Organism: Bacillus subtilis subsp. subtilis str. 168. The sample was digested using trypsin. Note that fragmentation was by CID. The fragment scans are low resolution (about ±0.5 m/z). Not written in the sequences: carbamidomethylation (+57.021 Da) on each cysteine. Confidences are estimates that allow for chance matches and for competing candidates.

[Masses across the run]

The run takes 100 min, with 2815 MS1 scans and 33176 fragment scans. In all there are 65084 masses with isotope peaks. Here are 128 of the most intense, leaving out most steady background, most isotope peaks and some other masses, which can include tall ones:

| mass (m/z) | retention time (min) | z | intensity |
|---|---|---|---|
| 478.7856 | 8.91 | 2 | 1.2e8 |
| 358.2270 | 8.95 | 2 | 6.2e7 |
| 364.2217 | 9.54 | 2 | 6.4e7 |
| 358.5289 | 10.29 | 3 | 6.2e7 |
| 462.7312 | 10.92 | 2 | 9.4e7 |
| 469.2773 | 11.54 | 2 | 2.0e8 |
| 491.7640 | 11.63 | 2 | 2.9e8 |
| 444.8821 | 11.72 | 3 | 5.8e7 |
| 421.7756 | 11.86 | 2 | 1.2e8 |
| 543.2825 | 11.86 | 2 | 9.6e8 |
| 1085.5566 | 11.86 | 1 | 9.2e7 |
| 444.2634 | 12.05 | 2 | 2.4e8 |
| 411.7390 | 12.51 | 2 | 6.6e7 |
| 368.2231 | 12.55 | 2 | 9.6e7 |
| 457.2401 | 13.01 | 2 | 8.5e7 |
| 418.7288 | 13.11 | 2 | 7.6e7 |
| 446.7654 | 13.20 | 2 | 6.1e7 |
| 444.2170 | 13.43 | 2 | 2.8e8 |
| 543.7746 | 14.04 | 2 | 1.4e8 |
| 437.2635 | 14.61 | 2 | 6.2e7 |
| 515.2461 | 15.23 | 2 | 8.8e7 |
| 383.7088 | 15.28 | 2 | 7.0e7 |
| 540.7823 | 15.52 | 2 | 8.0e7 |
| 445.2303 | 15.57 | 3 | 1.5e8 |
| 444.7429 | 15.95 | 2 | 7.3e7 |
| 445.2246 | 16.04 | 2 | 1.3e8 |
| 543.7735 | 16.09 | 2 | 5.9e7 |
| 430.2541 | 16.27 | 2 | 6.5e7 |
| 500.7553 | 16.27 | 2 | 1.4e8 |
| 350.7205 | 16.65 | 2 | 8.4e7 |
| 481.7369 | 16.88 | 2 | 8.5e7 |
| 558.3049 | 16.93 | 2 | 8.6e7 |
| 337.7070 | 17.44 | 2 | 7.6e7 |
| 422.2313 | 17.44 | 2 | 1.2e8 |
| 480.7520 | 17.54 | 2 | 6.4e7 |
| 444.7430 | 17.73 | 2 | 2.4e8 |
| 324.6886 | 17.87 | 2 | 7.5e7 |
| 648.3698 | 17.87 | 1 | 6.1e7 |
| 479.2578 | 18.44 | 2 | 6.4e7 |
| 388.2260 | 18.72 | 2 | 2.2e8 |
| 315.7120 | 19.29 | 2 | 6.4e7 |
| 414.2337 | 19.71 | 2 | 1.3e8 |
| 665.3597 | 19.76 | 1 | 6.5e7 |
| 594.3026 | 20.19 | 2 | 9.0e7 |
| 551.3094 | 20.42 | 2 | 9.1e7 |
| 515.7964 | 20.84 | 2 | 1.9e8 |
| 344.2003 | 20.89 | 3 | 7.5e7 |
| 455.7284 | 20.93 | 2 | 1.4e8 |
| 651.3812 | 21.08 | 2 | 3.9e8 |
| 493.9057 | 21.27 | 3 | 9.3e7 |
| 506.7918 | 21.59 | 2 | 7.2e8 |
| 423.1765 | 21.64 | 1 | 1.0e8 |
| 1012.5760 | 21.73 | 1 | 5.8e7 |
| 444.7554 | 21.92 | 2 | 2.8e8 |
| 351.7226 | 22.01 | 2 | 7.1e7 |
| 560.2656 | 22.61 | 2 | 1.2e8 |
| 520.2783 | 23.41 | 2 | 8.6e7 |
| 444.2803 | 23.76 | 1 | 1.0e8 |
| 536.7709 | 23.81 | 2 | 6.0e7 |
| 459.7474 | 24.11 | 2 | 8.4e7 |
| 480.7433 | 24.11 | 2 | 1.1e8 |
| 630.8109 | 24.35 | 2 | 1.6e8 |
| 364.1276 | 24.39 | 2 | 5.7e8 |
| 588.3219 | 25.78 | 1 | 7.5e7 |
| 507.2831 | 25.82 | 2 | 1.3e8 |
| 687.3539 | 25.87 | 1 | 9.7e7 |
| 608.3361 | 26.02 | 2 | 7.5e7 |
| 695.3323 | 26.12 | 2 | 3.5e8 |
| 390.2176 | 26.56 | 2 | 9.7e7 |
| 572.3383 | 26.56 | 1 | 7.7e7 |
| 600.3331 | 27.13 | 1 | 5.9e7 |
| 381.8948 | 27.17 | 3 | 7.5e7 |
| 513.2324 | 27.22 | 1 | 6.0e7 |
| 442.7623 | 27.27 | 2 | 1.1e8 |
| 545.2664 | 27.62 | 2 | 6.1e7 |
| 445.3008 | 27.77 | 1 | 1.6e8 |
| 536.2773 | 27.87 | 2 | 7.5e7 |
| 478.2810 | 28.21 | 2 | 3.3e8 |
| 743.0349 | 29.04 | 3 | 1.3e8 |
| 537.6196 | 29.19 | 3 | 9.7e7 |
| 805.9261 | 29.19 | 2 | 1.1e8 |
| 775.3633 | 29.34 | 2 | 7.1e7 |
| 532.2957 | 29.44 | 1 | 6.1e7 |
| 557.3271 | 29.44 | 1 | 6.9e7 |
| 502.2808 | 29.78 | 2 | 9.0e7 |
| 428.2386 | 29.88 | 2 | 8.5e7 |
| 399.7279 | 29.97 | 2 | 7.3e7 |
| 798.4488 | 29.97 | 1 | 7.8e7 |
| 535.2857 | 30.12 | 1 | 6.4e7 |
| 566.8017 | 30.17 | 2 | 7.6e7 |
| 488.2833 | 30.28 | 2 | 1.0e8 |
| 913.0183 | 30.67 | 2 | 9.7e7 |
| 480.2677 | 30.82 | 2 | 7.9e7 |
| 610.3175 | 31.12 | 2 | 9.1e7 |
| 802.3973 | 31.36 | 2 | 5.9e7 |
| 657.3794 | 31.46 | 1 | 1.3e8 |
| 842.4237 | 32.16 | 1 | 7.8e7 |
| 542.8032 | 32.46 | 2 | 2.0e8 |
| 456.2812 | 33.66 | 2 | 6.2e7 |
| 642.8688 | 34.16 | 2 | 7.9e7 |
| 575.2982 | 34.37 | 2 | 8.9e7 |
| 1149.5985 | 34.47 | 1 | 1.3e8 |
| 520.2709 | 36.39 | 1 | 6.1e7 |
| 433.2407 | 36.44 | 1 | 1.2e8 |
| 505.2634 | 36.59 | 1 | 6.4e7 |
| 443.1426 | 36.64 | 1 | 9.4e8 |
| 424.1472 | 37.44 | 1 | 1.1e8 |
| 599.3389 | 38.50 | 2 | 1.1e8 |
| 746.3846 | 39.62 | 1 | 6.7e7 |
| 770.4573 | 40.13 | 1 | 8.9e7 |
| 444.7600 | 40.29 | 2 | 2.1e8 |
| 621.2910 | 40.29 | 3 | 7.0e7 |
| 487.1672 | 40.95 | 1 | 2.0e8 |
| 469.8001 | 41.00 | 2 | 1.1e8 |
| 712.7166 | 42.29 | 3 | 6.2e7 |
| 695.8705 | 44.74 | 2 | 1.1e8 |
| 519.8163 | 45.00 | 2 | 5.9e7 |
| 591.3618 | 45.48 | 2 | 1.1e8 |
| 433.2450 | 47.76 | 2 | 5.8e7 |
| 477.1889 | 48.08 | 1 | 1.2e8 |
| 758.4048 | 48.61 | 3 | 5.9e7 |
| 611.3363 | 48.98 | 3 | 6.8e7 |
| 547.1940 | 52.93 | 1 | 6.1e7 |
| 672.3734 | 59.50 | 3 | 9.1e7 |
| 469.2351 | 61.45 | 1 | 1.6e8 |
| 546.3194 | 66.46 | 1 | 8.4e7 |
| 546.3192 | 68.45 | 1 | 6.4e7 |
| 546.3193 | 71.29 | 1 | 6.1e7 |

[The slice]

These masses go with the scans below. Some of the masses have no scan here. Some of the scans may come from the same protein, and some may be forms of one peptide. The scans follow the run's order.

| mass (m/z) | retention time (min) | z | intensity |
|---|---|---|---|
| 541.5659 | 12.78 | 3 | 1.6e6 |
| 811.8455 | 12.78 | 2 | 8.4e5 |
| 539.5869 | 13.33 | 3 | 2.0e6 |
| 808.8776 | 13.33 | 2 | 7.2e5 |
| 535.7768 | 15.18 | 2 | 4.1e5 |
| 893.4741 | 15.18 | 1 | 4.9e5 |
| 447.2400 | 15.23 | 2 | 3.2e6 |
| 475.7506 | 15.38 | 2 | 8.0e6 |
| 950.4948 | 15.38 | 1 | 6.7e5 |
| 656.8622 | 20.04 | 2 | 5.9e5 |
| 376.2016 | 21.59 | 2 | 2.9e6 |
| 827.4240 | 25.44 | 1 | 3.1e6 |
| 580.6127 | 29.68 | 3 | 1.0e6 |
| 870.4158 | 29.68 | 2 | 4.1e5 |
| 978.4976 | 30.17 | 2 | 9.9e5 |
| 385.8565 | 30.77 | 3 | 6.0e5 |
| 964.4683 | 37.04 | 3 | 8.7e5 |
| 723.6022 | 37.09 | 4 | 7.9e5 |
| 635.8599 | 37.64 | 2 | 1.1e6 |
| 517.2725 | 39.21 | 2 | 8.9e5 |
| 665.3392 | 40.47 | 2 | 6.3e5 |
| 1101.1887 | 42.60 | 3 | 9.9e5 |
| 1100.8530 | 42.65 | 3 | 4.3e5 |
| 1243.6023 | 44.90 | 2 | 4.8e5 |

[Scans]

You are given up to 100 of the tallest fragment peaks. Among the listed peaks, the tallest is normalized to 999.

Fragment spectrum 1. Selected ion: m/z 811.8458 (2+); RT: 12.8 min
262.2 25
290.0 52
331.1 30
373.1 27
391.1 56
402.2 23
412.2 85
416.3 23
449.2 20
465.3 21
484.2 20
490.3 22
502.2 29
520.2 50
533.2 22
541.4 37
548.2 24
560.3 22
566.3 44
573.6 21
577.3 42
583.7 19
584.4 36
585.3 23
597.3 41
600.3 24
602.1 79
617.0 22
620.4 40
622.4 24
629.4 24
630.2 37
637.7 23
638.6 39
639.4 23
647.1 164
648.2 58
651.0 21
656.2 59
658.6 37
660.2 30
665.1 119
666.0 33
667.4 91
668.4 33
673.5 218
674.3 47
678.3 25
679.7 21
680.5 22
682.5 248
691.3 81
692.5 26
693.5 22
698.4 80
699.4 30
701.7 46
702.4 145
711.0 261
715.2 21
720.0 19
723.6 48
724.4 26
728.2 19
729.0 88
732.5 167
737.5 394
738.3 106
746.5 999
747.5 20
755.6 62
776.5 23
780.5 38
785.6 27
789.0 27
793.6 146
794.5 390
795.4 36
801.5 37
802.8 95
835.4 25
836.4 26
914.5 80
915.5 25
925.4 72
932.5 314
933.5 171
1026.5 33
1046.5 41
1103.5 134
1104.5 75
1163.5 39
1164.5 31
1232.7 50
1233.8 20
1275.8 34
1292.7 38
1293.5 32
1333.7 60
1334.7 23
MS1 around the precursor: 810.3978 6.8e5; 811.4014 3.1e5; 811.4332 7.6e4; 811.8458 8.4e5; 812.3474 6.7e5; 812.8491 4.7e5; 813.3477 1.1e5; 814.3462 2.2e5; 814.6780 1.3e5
Labelled peaks: {"b14(2+)": 746.5, "b14-18(2+)": 737.5, "y9": 932.5, "b13(2+)": 711.0, "b12(2+)": 682.5, "y9 13C": 933.5, "b11(2+)": 647.1, "y11": 1103.5, "prec-18(2+)": 802.8, "y13(2+)": 667.4, "b6": 691.3, "y9-18": 914.5, "y7": 698.4, "y11 13C": 1104.5, "b8": 925.4, "y13": 1333.7, "b3": 391.1, "b4": 520.2, "y12": 1232.7, "b5": 577.3, "y6": 597.3, "y10": 1046.5, "b10": 1163.5, "b11": 1292.7, "b9": 1026.5, "b11 13C": 1293.5, "b10 13C": 1164.5, "y7 13C": 699.4, "b4-18": 502.2, "b3-18": 373.1, "a2": 262.2, "y9-18 13C": 915.5, "y8": 835.4, "y13 13C": 1334.7, "y12 13C": 1233.8}
Leading candidate: CETEGNPHTHEAGAL
ID confidence: near certain
Protein: Peptidyl-prolyl cis-trans isomerase B (ppiB, P35137)

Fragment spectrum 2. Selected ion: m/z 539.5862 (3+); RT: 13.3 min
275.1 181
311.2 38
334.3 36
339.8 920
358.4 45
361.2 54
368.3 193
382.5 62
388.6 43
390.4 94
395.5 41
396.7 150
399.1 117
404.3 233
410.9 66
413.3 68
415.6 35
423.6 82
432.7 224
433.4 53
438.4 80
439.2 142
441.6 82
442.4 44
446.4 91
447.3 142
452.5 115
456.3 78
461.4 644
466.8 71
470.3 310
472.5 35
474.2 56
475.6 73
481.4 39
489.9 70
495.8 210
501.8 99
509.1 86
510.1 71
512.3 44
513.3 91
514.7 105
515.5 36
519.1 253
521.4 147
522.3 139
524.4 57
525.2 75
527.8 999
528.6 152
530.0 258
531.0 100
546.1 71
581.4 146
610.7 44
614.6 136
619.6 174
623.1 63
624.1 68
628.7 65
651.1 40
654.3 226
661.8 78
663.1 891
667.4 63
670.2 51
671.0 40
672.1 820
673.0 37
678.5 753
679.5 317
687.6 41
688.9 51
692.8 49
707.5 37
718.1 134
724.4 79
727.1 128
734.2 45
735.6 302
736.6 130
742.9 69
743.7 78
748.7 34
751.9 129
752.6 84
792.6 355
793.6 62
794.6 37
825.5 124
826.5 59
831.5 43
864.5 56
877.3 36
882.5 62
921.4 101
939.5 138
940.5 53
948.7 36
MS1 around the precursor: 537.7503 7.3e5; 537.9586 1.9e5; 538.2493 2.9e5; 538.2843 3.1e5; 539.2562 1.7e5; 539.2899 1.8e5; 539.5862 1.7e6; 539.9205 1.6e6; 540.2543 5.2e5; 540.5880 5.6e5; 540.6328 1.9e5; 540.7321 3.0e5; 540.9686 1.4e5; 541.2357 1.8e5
Labelled peaks: {"y6(2+)": 339.8, "y14-18(2+)": 663.1, "y14(2+)": 672.1, "y6": 678.5, "b11-18(2+)": 461.4, "y8": 792.6, "b11(2+)": 470.3, "y7": 735.6, "b12(2+)": 519.1, "b9-18(2+)": 404.3, "b10-18(2+)": 432.7, "y7(2+)": 368.3, "b3": 275.1, "y8(2+)": 396.7, "y5": 581.4, "y9(2+)": 447.3, "b11": 939.5, "y7 13C": 736.6, "y15(2+)": 751.9, "b16-18(2+)": 727.1, "b9": 825.5, "b11-18": 921.4, "b8": 724.4, "b7": 667.4, "b10": 882.5, "y8 13C": 793.6, "b9 13C": 826.5, "y4": 524.4, "y3": 361.2, "b11 13C": 940.5}
Leading candidate: GGCPHGTGTGGPGYTIK
ID confidence: near certain
Protein: Peptidyl-prolyl cis-trans isomerase B (ppiB, P35137)

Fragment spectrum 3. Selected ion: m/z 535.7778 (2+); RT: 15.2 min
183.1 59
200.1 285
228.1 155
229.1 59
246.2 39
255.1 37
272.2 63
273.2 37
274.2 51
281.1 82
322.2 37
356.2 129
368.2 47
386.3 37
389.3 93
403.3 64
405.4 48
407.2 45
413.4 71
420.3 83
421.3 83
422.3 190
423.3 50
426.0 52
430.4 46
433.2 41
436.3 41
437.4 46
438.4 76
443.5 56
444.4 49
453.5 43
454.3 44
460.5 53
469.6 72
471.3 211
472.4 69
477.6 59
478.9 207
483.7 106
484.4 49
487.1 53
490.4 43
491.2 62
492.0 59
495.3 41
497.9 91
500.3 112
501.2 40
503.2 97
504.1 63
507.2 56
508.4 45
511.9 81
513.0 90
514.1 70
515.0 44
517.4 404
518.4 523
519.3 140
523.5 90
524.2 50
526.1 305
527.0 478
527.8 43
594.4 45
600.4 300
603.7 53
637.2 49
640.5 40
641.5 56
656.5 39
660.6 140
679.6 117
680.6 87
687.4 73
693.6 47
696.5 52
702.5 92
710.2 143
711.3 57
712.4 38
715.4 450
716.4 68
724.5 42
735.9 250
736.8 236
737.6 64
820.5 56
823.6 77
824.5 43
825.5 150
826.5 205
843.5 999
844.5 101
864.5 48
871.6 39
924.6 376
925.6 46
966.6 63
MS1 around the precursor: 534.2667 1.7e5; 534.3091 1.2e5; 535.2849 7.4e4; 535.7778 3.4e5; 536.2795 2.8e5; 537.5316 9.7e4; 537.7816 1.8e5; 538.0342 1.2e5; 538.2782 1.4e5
Labelled peaks: {"y7": 843.5, "prec-18(2+)": 527.0, "y6": 715.4, "b8": 924.6, "y5": 600.4, "a2": 200.1, "b4": 471.3, "y8(2+)": 478.9, "y7-17": 826.5, "y7(2+)": 422.3, "b2": 228.1, "b7": 825.5, "b3": 356.2, "y7 13C": 844.5, "y4": 503.2, "b4 13C": 472.4, "y6 13C": 716.4, "b6": 696.5, "b8 13C": 925.6, "b4-17": 454.3, "y2": 246.2}
Leading candidate: NIQDPKEVQ
ID confidence: near certain
Protein: Signal recognition particle receptor FtsY (ftsY, P51835)

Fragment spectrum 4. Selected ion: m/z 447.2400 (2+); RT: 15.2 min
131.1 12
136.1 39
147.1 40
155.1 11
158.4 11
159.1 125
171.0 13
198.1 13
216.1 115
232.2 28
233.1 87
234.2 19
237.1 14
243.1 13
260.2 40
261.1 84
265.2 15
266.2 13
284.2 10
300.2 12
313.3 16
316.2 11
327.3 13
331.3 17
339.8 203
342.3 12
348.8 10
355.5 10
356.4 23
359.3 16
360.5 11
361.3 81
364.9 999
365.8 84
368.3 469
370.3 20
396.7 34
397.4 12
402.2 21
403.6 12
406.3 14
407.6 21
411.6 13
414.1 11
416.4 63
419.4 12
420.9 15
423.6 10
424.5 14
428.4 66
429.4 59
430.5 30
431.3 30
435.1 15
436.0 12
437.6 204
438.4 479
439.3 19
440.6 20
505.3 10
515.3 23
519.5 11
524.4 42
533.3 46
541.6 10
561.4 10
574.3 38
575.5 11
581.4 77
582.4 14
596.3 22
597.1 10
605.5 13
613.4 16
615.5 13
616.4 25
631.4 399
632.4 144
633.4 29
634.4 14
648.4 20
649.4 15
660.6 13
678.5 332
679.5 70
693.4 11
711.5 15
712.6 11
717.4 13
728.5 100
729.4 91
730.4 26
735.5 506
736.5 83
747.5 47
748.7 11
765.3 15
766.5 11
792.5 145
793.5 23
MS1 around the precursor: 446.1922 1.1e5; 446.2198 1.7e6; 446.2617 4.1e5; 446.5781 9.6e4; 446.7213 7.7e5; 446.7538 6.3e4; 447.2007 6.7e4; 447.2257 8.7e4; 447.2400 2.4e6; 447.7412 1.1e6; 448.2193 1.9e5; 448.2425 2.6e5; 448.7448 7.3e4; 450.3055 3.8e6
Relative to scan 2, the neutral mass is about 723.27 Da lighter. The peaks in common include scan 2's y4, y5, y6, y6(2+), y7, y7(2+), y8 and y8(2+). Shifted by that mass: that scan's b10 to 159.1 (b2 here), b11 to 216.1 (b3 here).
Labelled peaks: {"y7": 735.5, "prec-18(2+)": 438.4, "y7(2+)": 368.3, "y6": 678.5, "y6(2+)": 339.8, "y8": 792.5, "b2": 159.1, "b3": 216.1, "y7 13C": 736.5, "y3": 361.3, "y5": 581.4, "y6 13C": 679.5, "b8": 747.5, "b6": 533.3, "y4": 524.4, "y2": 260.2, "y1": 147.1, "imm Y": 136.1, "y8(2+)": 396.7, "b7-18": 616.4, "b6-18": 515.3, "y8 13C": 793.5, "y5 13C": 582.4, "b8 13C": 748.7}
Leading candidate: TGGPGYTIK
ID confidence: near certain
Protein: Peptidyl-prolyl cis-trans isomerase B (ppiB, P35137)

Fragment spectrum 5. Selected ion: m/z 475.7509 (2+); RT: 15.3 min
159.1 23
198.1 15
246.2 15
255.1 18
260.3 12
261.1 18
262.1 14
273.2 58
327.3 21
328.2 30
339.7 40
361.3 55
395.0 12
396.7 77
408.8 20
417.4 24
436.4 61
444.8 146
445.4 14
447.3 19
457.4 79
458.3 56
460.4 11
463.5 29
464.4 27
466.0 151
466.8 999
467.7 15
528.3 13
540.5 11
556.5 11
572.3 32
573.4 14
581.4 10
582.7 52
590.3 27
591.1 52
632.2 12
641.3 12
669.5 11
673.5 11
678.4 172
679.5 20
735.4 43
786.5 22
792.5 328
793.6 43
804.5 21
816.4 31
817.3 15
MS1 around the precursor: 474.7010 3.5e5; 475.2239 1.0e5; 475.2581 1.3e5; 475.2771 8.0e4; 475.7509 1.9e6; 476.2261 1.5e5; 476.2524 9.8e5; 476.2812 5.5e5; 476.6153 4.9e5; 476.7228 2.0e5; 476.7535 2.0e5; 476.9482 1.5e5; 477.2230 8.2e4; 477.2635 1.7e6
Relative to scan 4, this peptide measures about 57.02 Da heavier. The peaks in common include that scan's y2, y3, y6, y6(2+), y7, y8 and y8(2+). Moved by the same mass: scan 4's b3 to 273.2 (b4 here), b6 to 590.3 (b7 here), b8 to 804.5 (b9 here).
Labelled peaks: {"prec-18(2+)": 466.8, "y8": 792.5, "y6": 678.4, "y8(2+)": 396.7, "b4": 273.2, "y3": 361.3, "y7": 735.4, "y8 13C": 793.6, "y6(2+)": 339.7, "b7-18": 572.3, "b7": 590.3, "b2": 159.1, "b9-18": 786.5, "b9": 804.5, "y6 13C": 679.5, "b7-18 13C": 573.4, "y2": 260.3}
Leading candidate: GTGGPGYTIK
ID confidence: near certain
Protein: Peptidyl-prolyl cis-trans isomerase B (ppiB, P35137)

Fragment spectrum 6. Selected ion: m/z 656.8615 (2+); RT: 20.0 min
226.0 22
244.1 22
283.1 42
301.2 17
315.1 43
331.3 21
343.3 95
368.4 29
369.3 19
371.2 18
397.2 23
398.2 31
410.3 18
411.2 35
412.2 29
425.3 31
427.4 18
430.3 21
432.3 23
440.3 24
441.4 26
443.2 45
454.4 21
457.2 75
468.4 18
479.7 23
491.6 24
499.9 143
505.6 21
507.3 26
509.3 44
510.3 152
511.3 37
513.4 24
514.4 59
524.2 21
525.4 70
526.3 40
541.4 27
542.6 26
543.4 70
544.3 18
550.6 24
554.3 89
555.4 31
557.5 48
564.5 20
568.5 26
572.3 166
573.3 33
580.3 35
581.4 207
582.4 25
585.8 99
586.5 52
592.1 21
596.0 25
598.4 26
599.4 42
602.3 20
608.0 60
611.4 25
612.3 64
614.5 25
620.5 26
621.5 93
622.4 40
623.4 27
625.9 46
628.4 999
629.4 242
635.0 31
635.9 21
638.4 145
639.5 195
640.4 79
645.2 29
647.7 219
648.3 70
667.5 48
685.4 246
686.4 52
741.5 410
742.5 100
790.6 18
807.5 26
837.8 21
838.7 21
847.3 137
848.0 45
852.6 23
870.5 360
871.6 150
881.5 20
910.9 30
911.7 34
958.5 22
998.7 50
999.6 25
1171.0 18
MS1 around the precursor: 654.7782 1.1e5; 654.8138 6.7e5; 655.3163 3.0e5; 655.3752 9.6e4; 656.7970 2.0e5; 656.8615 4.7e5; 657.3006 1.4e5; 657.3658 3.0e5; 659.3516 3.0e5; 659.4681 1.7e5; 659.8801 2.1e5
Labelled peaks: {"y6": 628.4, "y7": 741.5, "y8": 870.5, "b7": 685.4, "y6 13C": 629.4, "prec-18(2+)": 647.7, "b6": 572.3, "y8 13C": 871.6, "y9(2+)": 499.9, "y7 13C": 742.5, "y11(2+)": 585.8, "b7(2+)": 343.3, "y12(2+)": 621.5, "b6-18": 554.3, "y5-17": 514.4, "b7 13C": 686.4, "y9": 998.7, "b5": 443.2, "b4": 315.1, "b6 13C": 573.3, "b6-18 13C": 555.4, "b5-18": 425.3, "y9 13C": 999.6, "y6-17": 611.4, "y4": 432.3, "y3": 331.3, "b9": 881.5}
Leading candidate: AAGDKEIPVTGVR
ID confidence: near certain
Protein: Lipoamide acyltransferase component of branched-chain alpha-keto acid dehydrogenase complex (bfmBB, P37942)

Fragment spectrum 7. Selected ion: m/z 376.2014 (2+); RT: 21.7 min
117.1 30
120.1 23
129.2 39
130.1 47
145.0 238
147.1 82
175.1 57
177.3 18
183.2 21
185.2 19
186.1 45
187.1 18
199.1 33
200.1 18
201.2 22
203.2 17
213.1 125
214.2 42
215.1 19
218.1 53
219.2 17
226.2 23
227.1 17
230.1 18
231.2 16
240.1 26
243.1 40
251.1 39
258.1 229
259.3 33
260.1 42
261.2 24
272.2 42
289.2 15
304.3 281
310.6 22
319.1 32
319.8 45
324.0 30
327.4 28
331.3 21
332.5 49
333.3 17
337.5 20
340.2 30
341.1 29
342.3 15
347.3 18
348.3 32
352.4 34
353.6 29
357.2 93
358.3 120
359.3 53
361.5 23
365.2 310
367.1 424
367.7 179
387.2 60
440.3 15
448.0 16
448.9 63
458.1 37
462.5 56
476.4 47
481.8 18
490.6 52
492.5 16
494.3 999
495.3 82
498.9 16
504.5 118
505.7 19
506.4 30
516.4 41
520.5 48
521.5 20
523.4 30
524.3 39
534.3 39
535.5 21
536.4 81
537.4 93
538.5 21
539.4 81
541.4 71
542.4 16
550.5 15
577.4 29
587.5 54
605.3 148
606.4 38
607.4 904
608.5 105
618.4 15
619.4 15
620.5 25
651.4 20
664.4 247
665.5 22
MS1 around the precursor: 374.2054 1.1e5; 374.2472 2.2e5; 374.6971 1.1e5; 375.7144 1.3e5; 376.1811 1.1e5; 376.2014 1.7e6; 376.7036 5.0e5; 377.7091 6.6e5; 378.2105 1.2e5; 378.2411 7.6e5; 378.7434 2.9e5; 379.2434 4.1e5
Labelled peaks: {"y4": 494.3, "y5": 607.4, "prec-18(2+)": 367.1, "y3": 365.2, "y5(2+)": 304.3, "y6": 664.4, "b2": 145.0, "b3": 258.1, "b6": 605.3, "y5 13C": 608.5, "y1": 147.1, "y4 13C": 495.3, "b4": 387.2, "y2": 218.1, "y1-17": 130.1, "b5": 534.3, "b6 13C": 606.4, "a2": 117.1, "b3-18": 240.1, "imm F": 120.1, "y6 13C": 665.5}
Leading candidate: SGLEFAK
ID confidence: near certain
Protein: Peptidyl-prolyl cis-trans isomerase B (ppiB, P35137)

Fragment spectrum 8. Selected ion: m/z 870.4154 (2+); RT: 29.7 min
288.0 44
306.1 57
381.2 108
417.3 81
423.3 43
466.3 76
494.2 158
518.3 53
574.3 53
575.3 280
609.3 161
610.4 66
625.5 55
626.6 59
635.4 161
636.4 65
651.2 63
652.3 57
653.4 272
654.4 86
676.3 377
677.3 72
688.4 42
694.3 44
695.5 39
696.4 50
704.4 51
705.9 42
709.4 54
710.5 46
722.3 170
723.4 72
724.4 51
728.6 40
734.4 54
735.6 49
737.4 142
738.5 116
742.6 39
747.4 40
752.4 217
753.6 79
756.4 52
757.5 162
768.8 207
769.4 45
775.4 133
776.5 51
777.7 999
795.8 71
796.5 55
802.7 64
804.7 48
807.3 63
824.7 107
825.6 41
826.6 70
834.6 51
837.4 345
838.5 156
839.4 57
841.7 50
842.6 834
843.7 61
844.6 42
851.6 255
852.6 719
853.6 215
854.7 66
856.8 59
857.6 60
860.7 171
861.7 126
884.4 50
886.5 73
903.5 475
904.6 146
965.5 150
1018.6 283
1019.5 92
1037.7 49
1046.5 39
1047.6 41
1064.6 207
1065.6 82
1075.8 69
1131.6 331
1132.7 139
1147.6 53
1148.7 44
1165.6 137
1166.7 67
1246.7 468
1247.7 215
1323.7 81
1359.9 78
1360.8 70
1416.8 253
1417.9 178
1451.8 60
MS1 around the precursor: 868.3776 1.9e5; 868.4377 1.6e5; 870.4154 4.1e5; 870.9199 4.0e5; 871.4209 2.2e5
Labelled peaks: {"y16(2+)": 777.7, "y10": 903.5, "y13": 1246.7, "y8": 676.3, "b8": 837.4, "y12": 1131.6, "y11": 1018.6, "y7": 575.3, "y15": 1416.8, "y13 13C": 1247.7, "b10": 1064.6, "y15 13C": 1417.9, "b7": 722.3, "b6": 609.3, "b5": 494.2, "b8 13C": 838.5, "b9": 965.5, "y10 13C": 904.6, "y12 13C": 1132.7, "b11": 1165.6, "y9": 775.4, "b4": 381.2, "y11 13C": 1019.5, "b10 13C": 1065.6, "b13": 1323.7, "y5": 417.3, "a5": 466.3, "y10-17": 886.5, "y8 13C": 677.3, "b7 13C": 723.4, "b11 13C": 1166.7, "b6 13C": 610.4, "b15": 1451.8, "b3-18": 306.1, "b11-18": 1147.6, "y6": 518.3, "y9 13C": 776.5, "b7-18": 704.4, "a7": 694.3, "b11-18 13C": 1148.7, "b10-18": 1046.5}
Leading candidate: GEHGIDLDQVTGTGAGGR
ID confidence: near certain
Protein: Lipoamide acyltransferase component of branched-chain alpha-keto acid dehydrogenase complex (bfmBB, P37942)

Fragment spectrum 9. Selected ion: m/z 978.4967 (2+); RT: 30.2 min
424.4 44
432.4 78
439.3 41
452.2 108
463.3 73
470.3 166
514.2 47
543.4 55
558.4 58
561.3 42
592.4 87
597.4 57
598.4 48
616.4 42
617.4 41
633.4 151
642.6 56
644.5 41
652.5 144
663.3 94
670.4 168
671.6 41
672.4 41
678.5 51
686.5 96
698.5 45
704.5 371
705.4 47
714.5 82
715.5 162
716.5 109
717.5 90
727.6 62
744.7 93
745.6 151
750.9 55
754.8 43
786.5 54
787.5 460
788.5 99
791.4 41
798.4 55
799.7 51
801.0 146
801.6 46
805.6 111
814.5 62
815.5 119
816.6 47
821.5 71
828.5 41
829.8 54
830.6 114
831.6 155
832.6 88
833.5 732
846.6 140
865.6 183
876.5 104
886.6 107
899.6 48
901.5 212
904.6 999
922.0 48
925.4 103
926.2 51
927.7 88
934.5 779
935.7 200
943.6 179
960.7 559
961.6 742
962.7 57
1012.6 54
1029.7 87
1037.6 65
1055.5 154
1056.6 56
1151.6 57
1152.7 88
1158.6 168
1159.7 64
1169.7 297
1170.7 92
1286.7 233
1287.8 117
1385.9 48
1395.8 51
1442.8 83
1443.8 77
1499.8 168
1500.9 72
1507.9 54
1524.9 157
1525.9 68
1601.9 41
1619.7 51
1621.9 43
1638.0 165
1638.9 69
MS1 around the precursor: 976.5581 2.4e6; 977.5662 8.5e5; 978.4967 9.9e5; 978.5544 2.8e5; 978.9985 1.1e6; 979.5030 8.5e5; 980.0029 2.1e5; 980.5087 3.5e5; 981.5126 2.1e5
Labelled peaks: {"y7": 787.5, "b11": 1169.7, "y11": 1286.7, "y8": 901.5, "y16(2+)": 865.6, "b7": 670.4, "y10": 1158.6, "y14": 1499.8, "b15": 1638.0, "b14": 1524.9, "b10": 1055.5, "y15(2+)": 801.0, "b7-18": 652.5, "y11 13C": 1287.8, "y7 13C": 788.5, "b11 13C": 1170.7, "b9": 927.7, "b11-17": 1152.7, "y9": 1029.7, "y13": 1442.8, "y4": 432.4, "y13 13C": 1443.8, "y14 13C": 1500.9, "b15 13C": 1638.9, "b14 13C": 1525.9, "b10-18": 1037.6, "y10 13C": 1159.7, "b11-18": 1151.6, "b10 13C": 1056.6, "b8": 798.4, "y9-17": 1012.6, "b13": 1395.8, "y12": 1385.9, "b5": 514.2, "y5": 561.3, "b4-18": 439.3, "y6-18": 672.4, "b7 13C": 671.6}
Leading candidate: LIETGGVQEQNPEELKTA
ID confidence: near certain
Protein: Lipoamide acyltransferase component of branched-chain alpha-keto acid dehydrogenase complex (bfmBB, P37942)

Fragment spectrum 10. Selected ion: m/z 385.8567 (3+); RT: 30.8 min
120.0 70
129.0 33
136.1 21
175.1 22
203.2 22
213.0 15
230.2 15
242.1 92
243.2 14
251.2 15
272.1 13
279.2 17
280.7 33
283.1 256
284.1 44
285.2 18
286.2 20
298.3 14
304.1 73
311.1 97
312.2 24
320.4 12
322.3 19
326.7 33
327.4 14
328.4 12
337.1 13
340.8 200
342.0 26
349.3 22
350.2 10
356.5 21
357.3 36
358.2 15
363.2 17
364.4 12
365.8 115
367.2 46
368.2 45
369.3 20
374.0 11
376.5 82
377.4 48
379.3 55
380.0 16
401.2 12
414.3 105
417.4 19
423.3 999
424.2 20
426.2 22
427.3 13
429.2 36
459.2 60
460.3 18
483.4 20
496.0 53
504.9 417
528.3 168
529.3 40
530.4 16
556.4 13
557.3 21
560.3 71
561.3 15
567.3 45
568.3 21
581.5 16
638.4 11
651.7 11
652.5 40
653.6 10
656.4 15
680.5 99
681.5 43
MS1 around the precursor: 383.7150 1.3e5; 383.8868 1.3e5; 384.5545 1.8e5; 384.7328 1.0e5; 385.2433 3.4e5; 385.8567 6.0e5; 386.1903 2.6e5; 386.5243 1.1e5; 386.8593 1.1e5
Labelled peaks: {"y7(2+)": 423.3, "y8(2+)": 504.9, "a2": 283.1, "y6(2+)": 365.8, "b2": 311.1, "b4(2+)": 242.1, "y4": 560.3, "y3": 459.2, "y4(2+)": 280.7, "b3": 426.2, "y1": 175.1, "imm Y": 136.1, "y3 13C": 460.3, "y4 13C": 561.3}
Leading candidate: FYDGLTFHR
ID confidence: near certain
Protein: Peptidyl-prolyl cis-trans isomerase B (ppiB, P35137)

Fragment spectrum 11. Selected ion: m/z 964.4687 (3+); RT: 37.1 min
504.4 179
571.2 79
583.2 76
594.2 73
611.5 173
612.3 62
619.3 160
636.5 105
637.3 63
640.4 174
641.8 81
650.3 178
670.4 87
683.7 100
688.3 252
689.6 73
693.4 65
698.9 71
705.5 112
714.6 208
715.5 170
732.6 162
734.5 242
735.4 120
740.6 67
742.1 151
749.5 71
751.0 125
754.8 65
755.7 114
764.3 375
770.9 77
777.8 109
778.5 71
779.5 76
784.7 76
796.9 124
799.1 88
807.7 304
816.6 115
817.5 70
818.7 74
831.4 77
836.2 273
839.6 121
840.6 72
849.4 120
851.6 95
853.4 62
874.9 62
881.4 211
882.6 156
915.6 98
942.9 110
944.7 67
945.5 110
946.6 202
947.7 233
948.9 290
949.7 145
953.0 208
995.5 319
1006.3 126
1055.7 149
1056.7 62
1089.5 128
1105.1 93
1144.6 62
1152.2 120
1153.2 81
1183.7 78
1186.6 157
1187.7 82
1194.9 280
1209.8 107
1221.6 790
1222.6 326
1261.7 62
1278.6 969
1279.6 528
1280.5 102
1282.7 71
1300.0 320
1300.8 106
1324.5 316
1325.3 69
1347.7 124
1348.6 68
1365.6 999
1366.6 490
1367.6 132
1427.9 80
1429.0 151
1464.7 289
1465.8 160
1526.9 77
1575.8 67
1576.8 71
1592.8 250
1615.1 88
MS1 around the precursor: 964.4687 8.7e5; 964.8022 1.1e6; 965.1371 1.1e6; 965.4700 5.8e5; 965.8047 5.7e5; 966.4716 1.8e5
Labelled peaks: {"y13": 1365.6, "y12": 1278.6, "y11": 1221.6, "y12 13C": 1279.6, "y13 13C": 1366.6, "b13(2+)": 764.3, "y11 13C": 1222.6, "b11": 1300.0, "y9": 995.5, "y24(2+)": 1324.5, "b14(2+)": 807.7, "b17(2+)": 948.9, "y14": 1464.7, "b21(2+)": 1194.9, "b15(2+)": 836.2, "y15": 1592.8, "y7": 734.5, "y8": 881.4, "b12(2+)": 714.6, "y5": 504.4, "y11(2+)": 611.5, "y14 13C": 1465.8, "y6": 619.3, "b9-18": 1055.7, "b18(2+)": 1006.3, "y15(2+) or b21(3+)": 796.9, "y7 13C": 735.4, "y21(2+)": 1152.2, "b7": 816.6, "b8": 945.5, "y22(2+)": 1209.8, "b11 13C": 1300.8, "y13(2+)": 683.7, "b6-18": 670.4, "b12": 1427.9, "b13": 1526.9, "b7 13C": 817.5, "y16(2+)": 853.4, "b9-18 13C": 1056.7}
Leading candidate: MITKDVKEQLIQVSGPENFDDSNAGR
ID confidence: near certain
Protein: Glycolate oxidase subunit GlcD (glcD, P94535)

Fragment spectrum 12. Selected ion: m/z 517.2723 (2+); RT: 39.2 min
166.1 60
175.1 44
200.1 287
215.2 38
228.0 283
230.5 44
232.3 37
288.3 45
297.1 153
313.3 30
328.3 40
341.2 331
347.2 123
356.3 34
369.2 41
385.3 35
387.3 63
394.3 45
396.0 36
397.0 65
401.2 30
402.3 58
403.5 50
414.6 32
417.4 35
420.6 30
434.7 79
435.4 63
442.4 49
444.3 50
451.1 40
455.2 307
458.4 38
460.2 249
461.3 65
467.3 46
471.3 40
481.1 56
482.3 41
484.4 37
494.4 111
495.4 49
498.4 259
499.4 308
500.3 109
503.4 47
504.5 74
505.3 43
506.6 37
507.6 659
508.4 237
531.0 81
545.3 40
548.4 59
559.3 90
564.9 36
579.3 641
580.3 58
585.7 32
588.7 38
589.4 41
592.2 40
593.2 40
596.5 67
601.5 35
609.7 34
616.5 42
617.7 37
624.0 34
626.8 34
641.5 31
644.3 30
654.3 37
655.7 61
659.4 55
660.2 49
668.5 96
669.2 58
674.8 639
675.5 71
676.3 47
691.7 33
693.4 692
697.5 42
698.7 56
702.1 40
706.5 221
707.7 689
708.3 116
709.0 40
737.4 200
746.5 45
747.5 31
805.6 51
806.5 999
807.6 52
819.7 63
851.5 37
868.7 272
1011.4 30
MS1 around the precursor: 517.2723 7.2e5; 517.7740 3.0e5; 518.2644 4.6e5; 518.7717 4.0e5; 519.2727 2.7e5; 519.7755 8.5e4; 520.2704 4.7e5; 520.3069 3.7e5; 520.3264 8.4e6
Labelled peaks: {"y7": 806.5, "y6": 693.4, "y5": 579.3, "b3": 341.2, "b4": 455.2, "a2": 200.1, "b8": 868.7, "y8(2+)": 460.2, "b7": 737.4, "y2": 297.1, "y6(2+)": 347.2, "y1": 166.1, "y5 13C": 580.3, "y7 13C": 807.6, "b8-17": 851.5, "a3": 313.3}
Leading candidate: NILNPGKMF
ID confidence: very likely
Protein: Glycolate oxidase subunit GlcD (glcD, P94535)

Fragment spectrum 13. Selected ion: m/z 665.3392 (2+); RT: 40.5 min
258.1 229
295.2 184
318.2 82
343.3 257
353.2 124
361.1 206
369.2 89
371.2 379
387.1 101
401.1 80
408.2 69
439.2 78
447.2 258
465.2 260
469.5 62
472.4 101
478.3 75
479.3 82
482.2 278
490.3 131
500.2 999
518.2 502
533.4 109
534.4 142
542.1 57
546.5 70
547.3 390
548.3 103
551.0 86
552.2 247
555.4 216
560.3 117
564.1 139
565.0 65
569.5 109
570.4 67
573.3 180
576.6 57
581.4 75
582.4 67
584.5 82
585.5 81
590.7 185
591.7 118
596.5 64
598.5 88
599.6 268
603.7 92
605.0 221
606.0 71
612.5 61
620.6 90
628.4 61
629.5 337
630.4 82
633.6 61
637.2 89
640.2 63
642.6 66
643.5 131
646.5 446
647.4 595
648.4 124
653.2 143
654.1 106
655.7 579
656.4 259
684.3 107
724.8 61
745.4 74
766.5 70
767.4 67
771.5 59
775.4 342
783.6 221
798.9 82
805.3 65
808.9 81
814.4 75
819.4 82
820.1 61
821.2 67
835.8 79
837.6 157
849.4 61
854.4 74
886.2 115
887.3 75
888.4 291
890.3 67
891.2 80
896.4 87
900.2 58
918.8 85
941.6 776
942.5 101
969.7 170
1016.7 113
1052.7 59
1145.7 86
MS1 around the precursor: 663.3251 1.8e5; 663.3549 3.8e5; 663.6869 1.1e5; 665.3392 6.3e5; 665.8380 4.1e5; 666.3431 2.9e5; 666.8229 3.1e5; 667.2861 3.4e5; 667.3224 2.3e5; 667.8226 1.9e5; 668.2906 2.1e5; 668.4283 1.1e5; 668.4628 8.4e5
Labelled peaks: {"y5": 646.5, "y4": 547.3, "y6": 775.4, "y7": 888.4, "y3-18": 343.3, "b7": 783.6, "b5": 555.4, "y3": 361.1, "y9(2+)": 573.3, "b8": 969.7, "y8": 1016.7, "b6": 684.3, "y4 13C": 548.3, "y9": 1145.7, "b7-17": 766.5, "y5-18": 628.4}
Leading candidate: AIEQLEVWGER
ID confidence: near certain
Protein: Signal recognition particle receptor FtsY (ftsY, P51835)

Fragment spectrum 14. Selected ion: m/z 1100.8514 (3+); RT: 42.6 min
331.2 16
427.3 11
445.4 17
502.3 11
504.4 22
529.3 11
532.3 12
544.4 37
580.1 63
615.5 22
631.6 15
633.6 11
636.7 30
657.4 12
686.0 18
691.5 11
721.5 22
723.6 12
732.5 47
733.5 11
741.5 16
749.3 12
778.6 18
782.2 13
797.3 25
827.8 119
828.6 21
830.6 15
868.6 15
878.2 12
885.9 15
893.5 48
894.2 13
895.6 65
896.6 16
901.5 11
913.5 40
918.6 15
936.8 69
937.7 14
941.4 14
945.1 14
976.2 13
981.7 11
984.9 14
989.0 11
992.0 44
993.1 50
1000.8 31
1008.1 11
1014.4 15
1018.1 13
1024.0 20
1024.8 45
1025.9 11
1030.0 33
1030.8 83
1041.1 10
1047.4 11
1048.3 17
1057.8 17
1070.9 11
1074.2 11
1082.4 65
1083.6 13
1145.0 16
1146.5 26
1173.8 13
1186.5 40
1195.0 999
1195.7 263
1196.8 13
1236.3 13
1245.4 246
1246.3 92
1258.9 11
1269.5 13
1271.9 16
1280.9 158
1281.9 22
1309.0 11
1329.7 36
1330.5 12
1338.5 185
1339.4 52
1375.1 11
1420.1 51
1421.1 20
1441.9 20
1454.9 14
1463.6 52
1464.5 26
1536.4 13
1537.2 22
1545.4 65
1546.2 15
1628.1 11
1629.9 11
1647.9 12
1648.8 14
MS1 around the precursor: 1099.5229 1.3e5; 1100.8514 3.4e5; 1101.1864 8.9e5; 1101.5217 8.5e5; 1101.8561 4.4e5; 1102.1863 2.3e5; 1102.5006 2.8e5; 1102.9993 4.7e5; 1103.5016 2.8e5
Labelled peaks: {"y21(2+)": 1195.0, "y22(2+)": 1245.4, "y24(2+)": 1338.5, "y23(2+)": 1280.9, "y15(2+)": 827.8, "y17(2+)": 936.8, "y19(2+)": 1082.4, "b8-18": 895.6, "b8": 913.5, "y9(2+)": 544.4, "y18(2+)": 1000.8, "y4": 504.4, "y13(2+)": 721.5, "y13": 1441.9, "b8-18 13C": 896.6}
Leading candidate: LVYSYDATPQYQSMPDAVIAPRNTDEISR
ID confidence: very likely
Protein: Glycolate oxidase subunit GlcD (glcD, P94535)

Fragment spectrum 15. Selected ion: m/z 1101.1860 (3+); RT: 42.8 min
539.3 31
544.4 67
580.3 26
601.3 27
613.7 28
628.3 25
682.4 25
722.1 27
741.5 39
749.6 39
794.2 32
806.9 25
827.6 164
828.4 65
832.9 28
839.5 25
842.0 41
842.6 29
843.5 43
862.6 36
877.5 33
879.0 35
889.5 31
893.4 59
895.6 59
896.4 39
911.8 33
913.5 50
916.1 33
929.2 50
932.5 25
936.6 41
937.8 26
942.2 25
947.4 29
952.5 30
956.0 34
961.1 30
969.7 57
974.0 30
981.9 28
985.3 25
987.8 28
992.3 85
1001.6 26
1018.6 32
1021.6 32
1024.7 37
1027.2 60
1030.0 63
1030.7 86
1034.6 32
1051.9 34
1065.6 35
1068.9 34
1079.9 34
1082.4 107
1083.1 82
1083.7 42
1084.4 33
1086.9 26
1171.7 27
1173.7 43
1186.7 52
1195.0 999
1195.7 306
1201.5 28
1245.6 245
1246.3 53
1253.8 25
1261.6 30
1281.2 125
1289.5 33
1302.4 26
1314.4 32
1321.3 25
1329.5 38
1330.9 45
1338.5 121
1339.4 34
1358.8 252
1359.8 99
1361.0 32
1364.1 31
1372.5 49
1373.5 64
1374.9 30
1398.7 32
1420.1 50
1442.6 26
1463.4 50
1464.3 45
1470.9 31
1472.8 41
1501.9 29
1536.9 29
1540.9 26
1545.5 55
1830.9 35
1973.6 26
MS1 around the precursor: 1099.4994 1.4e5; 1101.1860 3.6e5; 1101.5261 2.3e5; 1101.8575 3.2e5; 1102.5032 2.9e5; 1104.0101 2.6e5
Against scan 14, this peptide measures about 1.00 Da heavier. The peaks in common include scan 14's b8, y15(2+), y19(2+), y21(2+), y22(2+), y23(2+) and y24(2+).
Labelled peaks: {"y21(2+)": 1195.0, "y22(2+)": 1245.6, "y15(2+)": 827.6, "y23(2+)": 1281.2, "y24(2+)": 1338.5, "y19(2+)": 1082.4, "y27(3+)": 1030.7, "y27(2+)": 1545.5, "b8": 913.5, "b6": 741.5, "y5-18": 601.3}
Leading candidate: LVYSYDATPQYQSMPDAVIAPRN(+0.98)TDEISR
ID confidence: likely
Protein: Glycolate oxidase subunit GlcD (glcD, P94535), if the peptide is right

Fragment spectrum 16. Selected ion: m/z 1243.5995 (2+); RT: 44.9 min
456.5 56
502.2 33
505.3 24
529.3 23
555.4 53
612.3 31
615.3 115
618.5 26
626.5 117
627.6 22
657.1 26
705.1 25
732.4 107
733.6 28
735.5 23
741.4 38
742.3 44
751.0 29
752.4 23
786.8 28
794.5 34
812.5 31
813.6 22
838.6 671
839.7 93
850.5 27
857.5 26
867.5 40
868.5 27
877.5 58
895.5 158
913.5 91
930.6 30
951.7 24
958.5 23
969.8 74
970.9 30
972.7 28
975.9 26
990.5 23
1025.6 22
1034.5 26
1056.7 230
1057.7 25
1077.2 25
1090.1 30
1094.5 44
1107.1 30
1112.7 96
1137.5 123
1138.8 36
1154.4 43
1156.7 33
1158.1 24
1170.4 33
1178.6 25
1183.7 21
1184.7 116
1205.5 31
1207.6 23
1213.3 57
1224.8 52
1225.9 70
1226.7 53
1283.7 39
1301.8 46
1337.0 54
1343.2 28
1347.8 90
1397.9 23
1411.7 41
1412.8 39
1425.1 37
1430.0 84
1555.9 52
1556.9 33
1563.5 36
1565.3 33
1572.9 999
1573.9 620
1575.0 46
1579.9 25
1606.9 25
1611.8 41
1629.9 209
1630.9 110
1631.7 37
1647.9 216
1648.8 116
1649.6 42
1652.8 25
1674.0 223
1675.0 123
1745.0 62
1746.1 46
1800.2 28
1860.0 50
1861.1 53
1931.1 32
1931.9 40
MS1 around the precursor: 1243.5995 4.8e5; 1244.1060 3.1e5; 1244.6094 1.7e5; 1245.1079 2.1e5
Labelled peaks: {"y14": 1572.9, "y8": 838.6, "y14 13C": 1573.9, "y10": 1056.7, "y15": 1674.0, "b14": 1647.9, "b14-18": 1629.9, "b8-18": 895.5, "y20(2+)": 1137.5, "y15 13C": 1675.0, "b5 or y6": 626.5, "b14 13C": 1648.8, "y11": 1184.7, "b14-18 13C": 1630.9, "y8 13C": 839.7, "b8": 913.5, "y12": 1347.8, "y9": 969.8, "y4": 456.5, "y5": 555.4, "y14-17": 1555.9, "b11": 1301.8, "b12-18": 1411.7, "b17 13C": 1931.9, "b11-18": 1283.7, "b10": 1138.8, "b7-18": 794.5, "y14-17 13C": 1556.9, "b17": 1931.1, "b7": 812.5, "y9 13C": 970.9, "y10 13C": 1057.7}
Leading candidate: LVYSYDATPQYQSMPDAVIAPR at M+1
ID confidence: very likely
Protein: Glycolate oxidase subunit GlcD (glcD, P94535)

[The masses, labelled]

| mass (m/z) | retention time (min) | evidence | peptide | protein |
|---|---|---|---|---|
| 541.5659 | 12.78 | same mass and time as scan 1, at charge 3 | CETEGNPHTHEAGAL | ppiB |
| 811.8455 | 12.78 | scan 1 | CETEGNPHTHEAGAL | ppiB |
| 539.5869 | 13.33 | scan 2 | GGCPHGTGTGGPGYTIK | ppiB |
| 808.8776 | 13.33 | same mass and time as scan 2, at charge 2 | GGCPHGTGTGGPGYTIK | ppiB |
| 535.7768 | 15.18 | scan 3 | NIQDPKEVQ | ftsY |
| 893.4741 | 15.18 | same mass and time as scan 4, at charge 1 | TGGPGYTIK | ppiB |
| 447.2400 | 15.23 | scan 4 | TGGPGYTIK | ppiB |
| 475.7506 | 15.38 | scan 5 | GTGGPGYTIK | ppiB |
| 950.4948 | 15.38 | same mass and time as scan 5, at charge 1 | GTGGPGYTIK | ppiB |
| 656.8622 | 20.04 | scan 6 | AAGDKEIPVTGVR | bfmBB |
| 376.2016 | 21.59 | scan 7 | SGLEFAK | ppiB |
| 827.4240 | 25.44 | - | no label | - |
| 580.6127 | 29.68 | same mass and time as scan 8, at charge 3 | GEHGIDLDQVTGTGAGGR | bfmBB |
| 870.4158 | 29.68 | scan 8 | GEHGIDLDQVTGTGAGGR | bfmBB |
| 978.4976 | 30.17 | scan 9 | LIETGGVQEQNPEELKTA | bfmBB |
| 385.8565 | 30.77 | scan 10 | FYDGLTFHR | ppiB |
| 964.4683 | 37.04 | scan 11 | MITKDVKEQLIQVSGPENFDDSNAGR | glcD |
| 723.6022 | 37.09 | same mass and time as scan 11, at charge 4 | MITKDVKEQLIQVSGPENFDDSNAGR | glcD |
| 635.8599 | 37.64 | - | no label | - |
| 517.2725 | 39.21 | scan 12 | NILNPGKMF | glcD |
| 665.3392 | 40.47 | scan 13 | AIEQLEVWGER | ftsY |
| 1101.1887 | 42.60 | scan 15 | LVYSYDATPQYQSMPDAVIAPRN(+0.98)TDEISR (uncertain) | glcD, if the peptide is right |
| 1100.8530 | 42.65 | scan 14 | LVYSYDATPQYQSMPDAVIAPRNTDEISR | glcD |
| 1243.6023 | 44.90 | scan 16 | LVYSYDATPQYQSMPDAVIAPR at M+1 | glcD |

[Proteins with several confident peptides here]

- Scans 1, 2, 4, 5, 7 and 10: 6 peptides of Peptidyl-prolyl cis-trans isomerase B (ppiB, P35137). These scans cover residues 38-46, 55-86 and 122-128 of its 143 residues.
- Scans 3 and 13: 2 peptides of Signal recognition particle receptor FtsY (ftsY, P51835). These scans cover residues 84-92 and 163-173 of its 329 residues.
- Scans 6, 8 and 9: 3 peptides of Lipoamide acyltransferase component of branched-chain alpha-keto acid dehydrogenase complex (bfmBB, P37942). These scans cover residues 126-143, 152-169 and 191-203 of its 424 residues.
- Scans 11, 12, 14 and 16: 4 peptides of Glycolate oxidase subunit GlcD (glcD, P94535). These scans cover residues 1-55 and 450-458 of its 470 residues. Scan 15 may belong here too.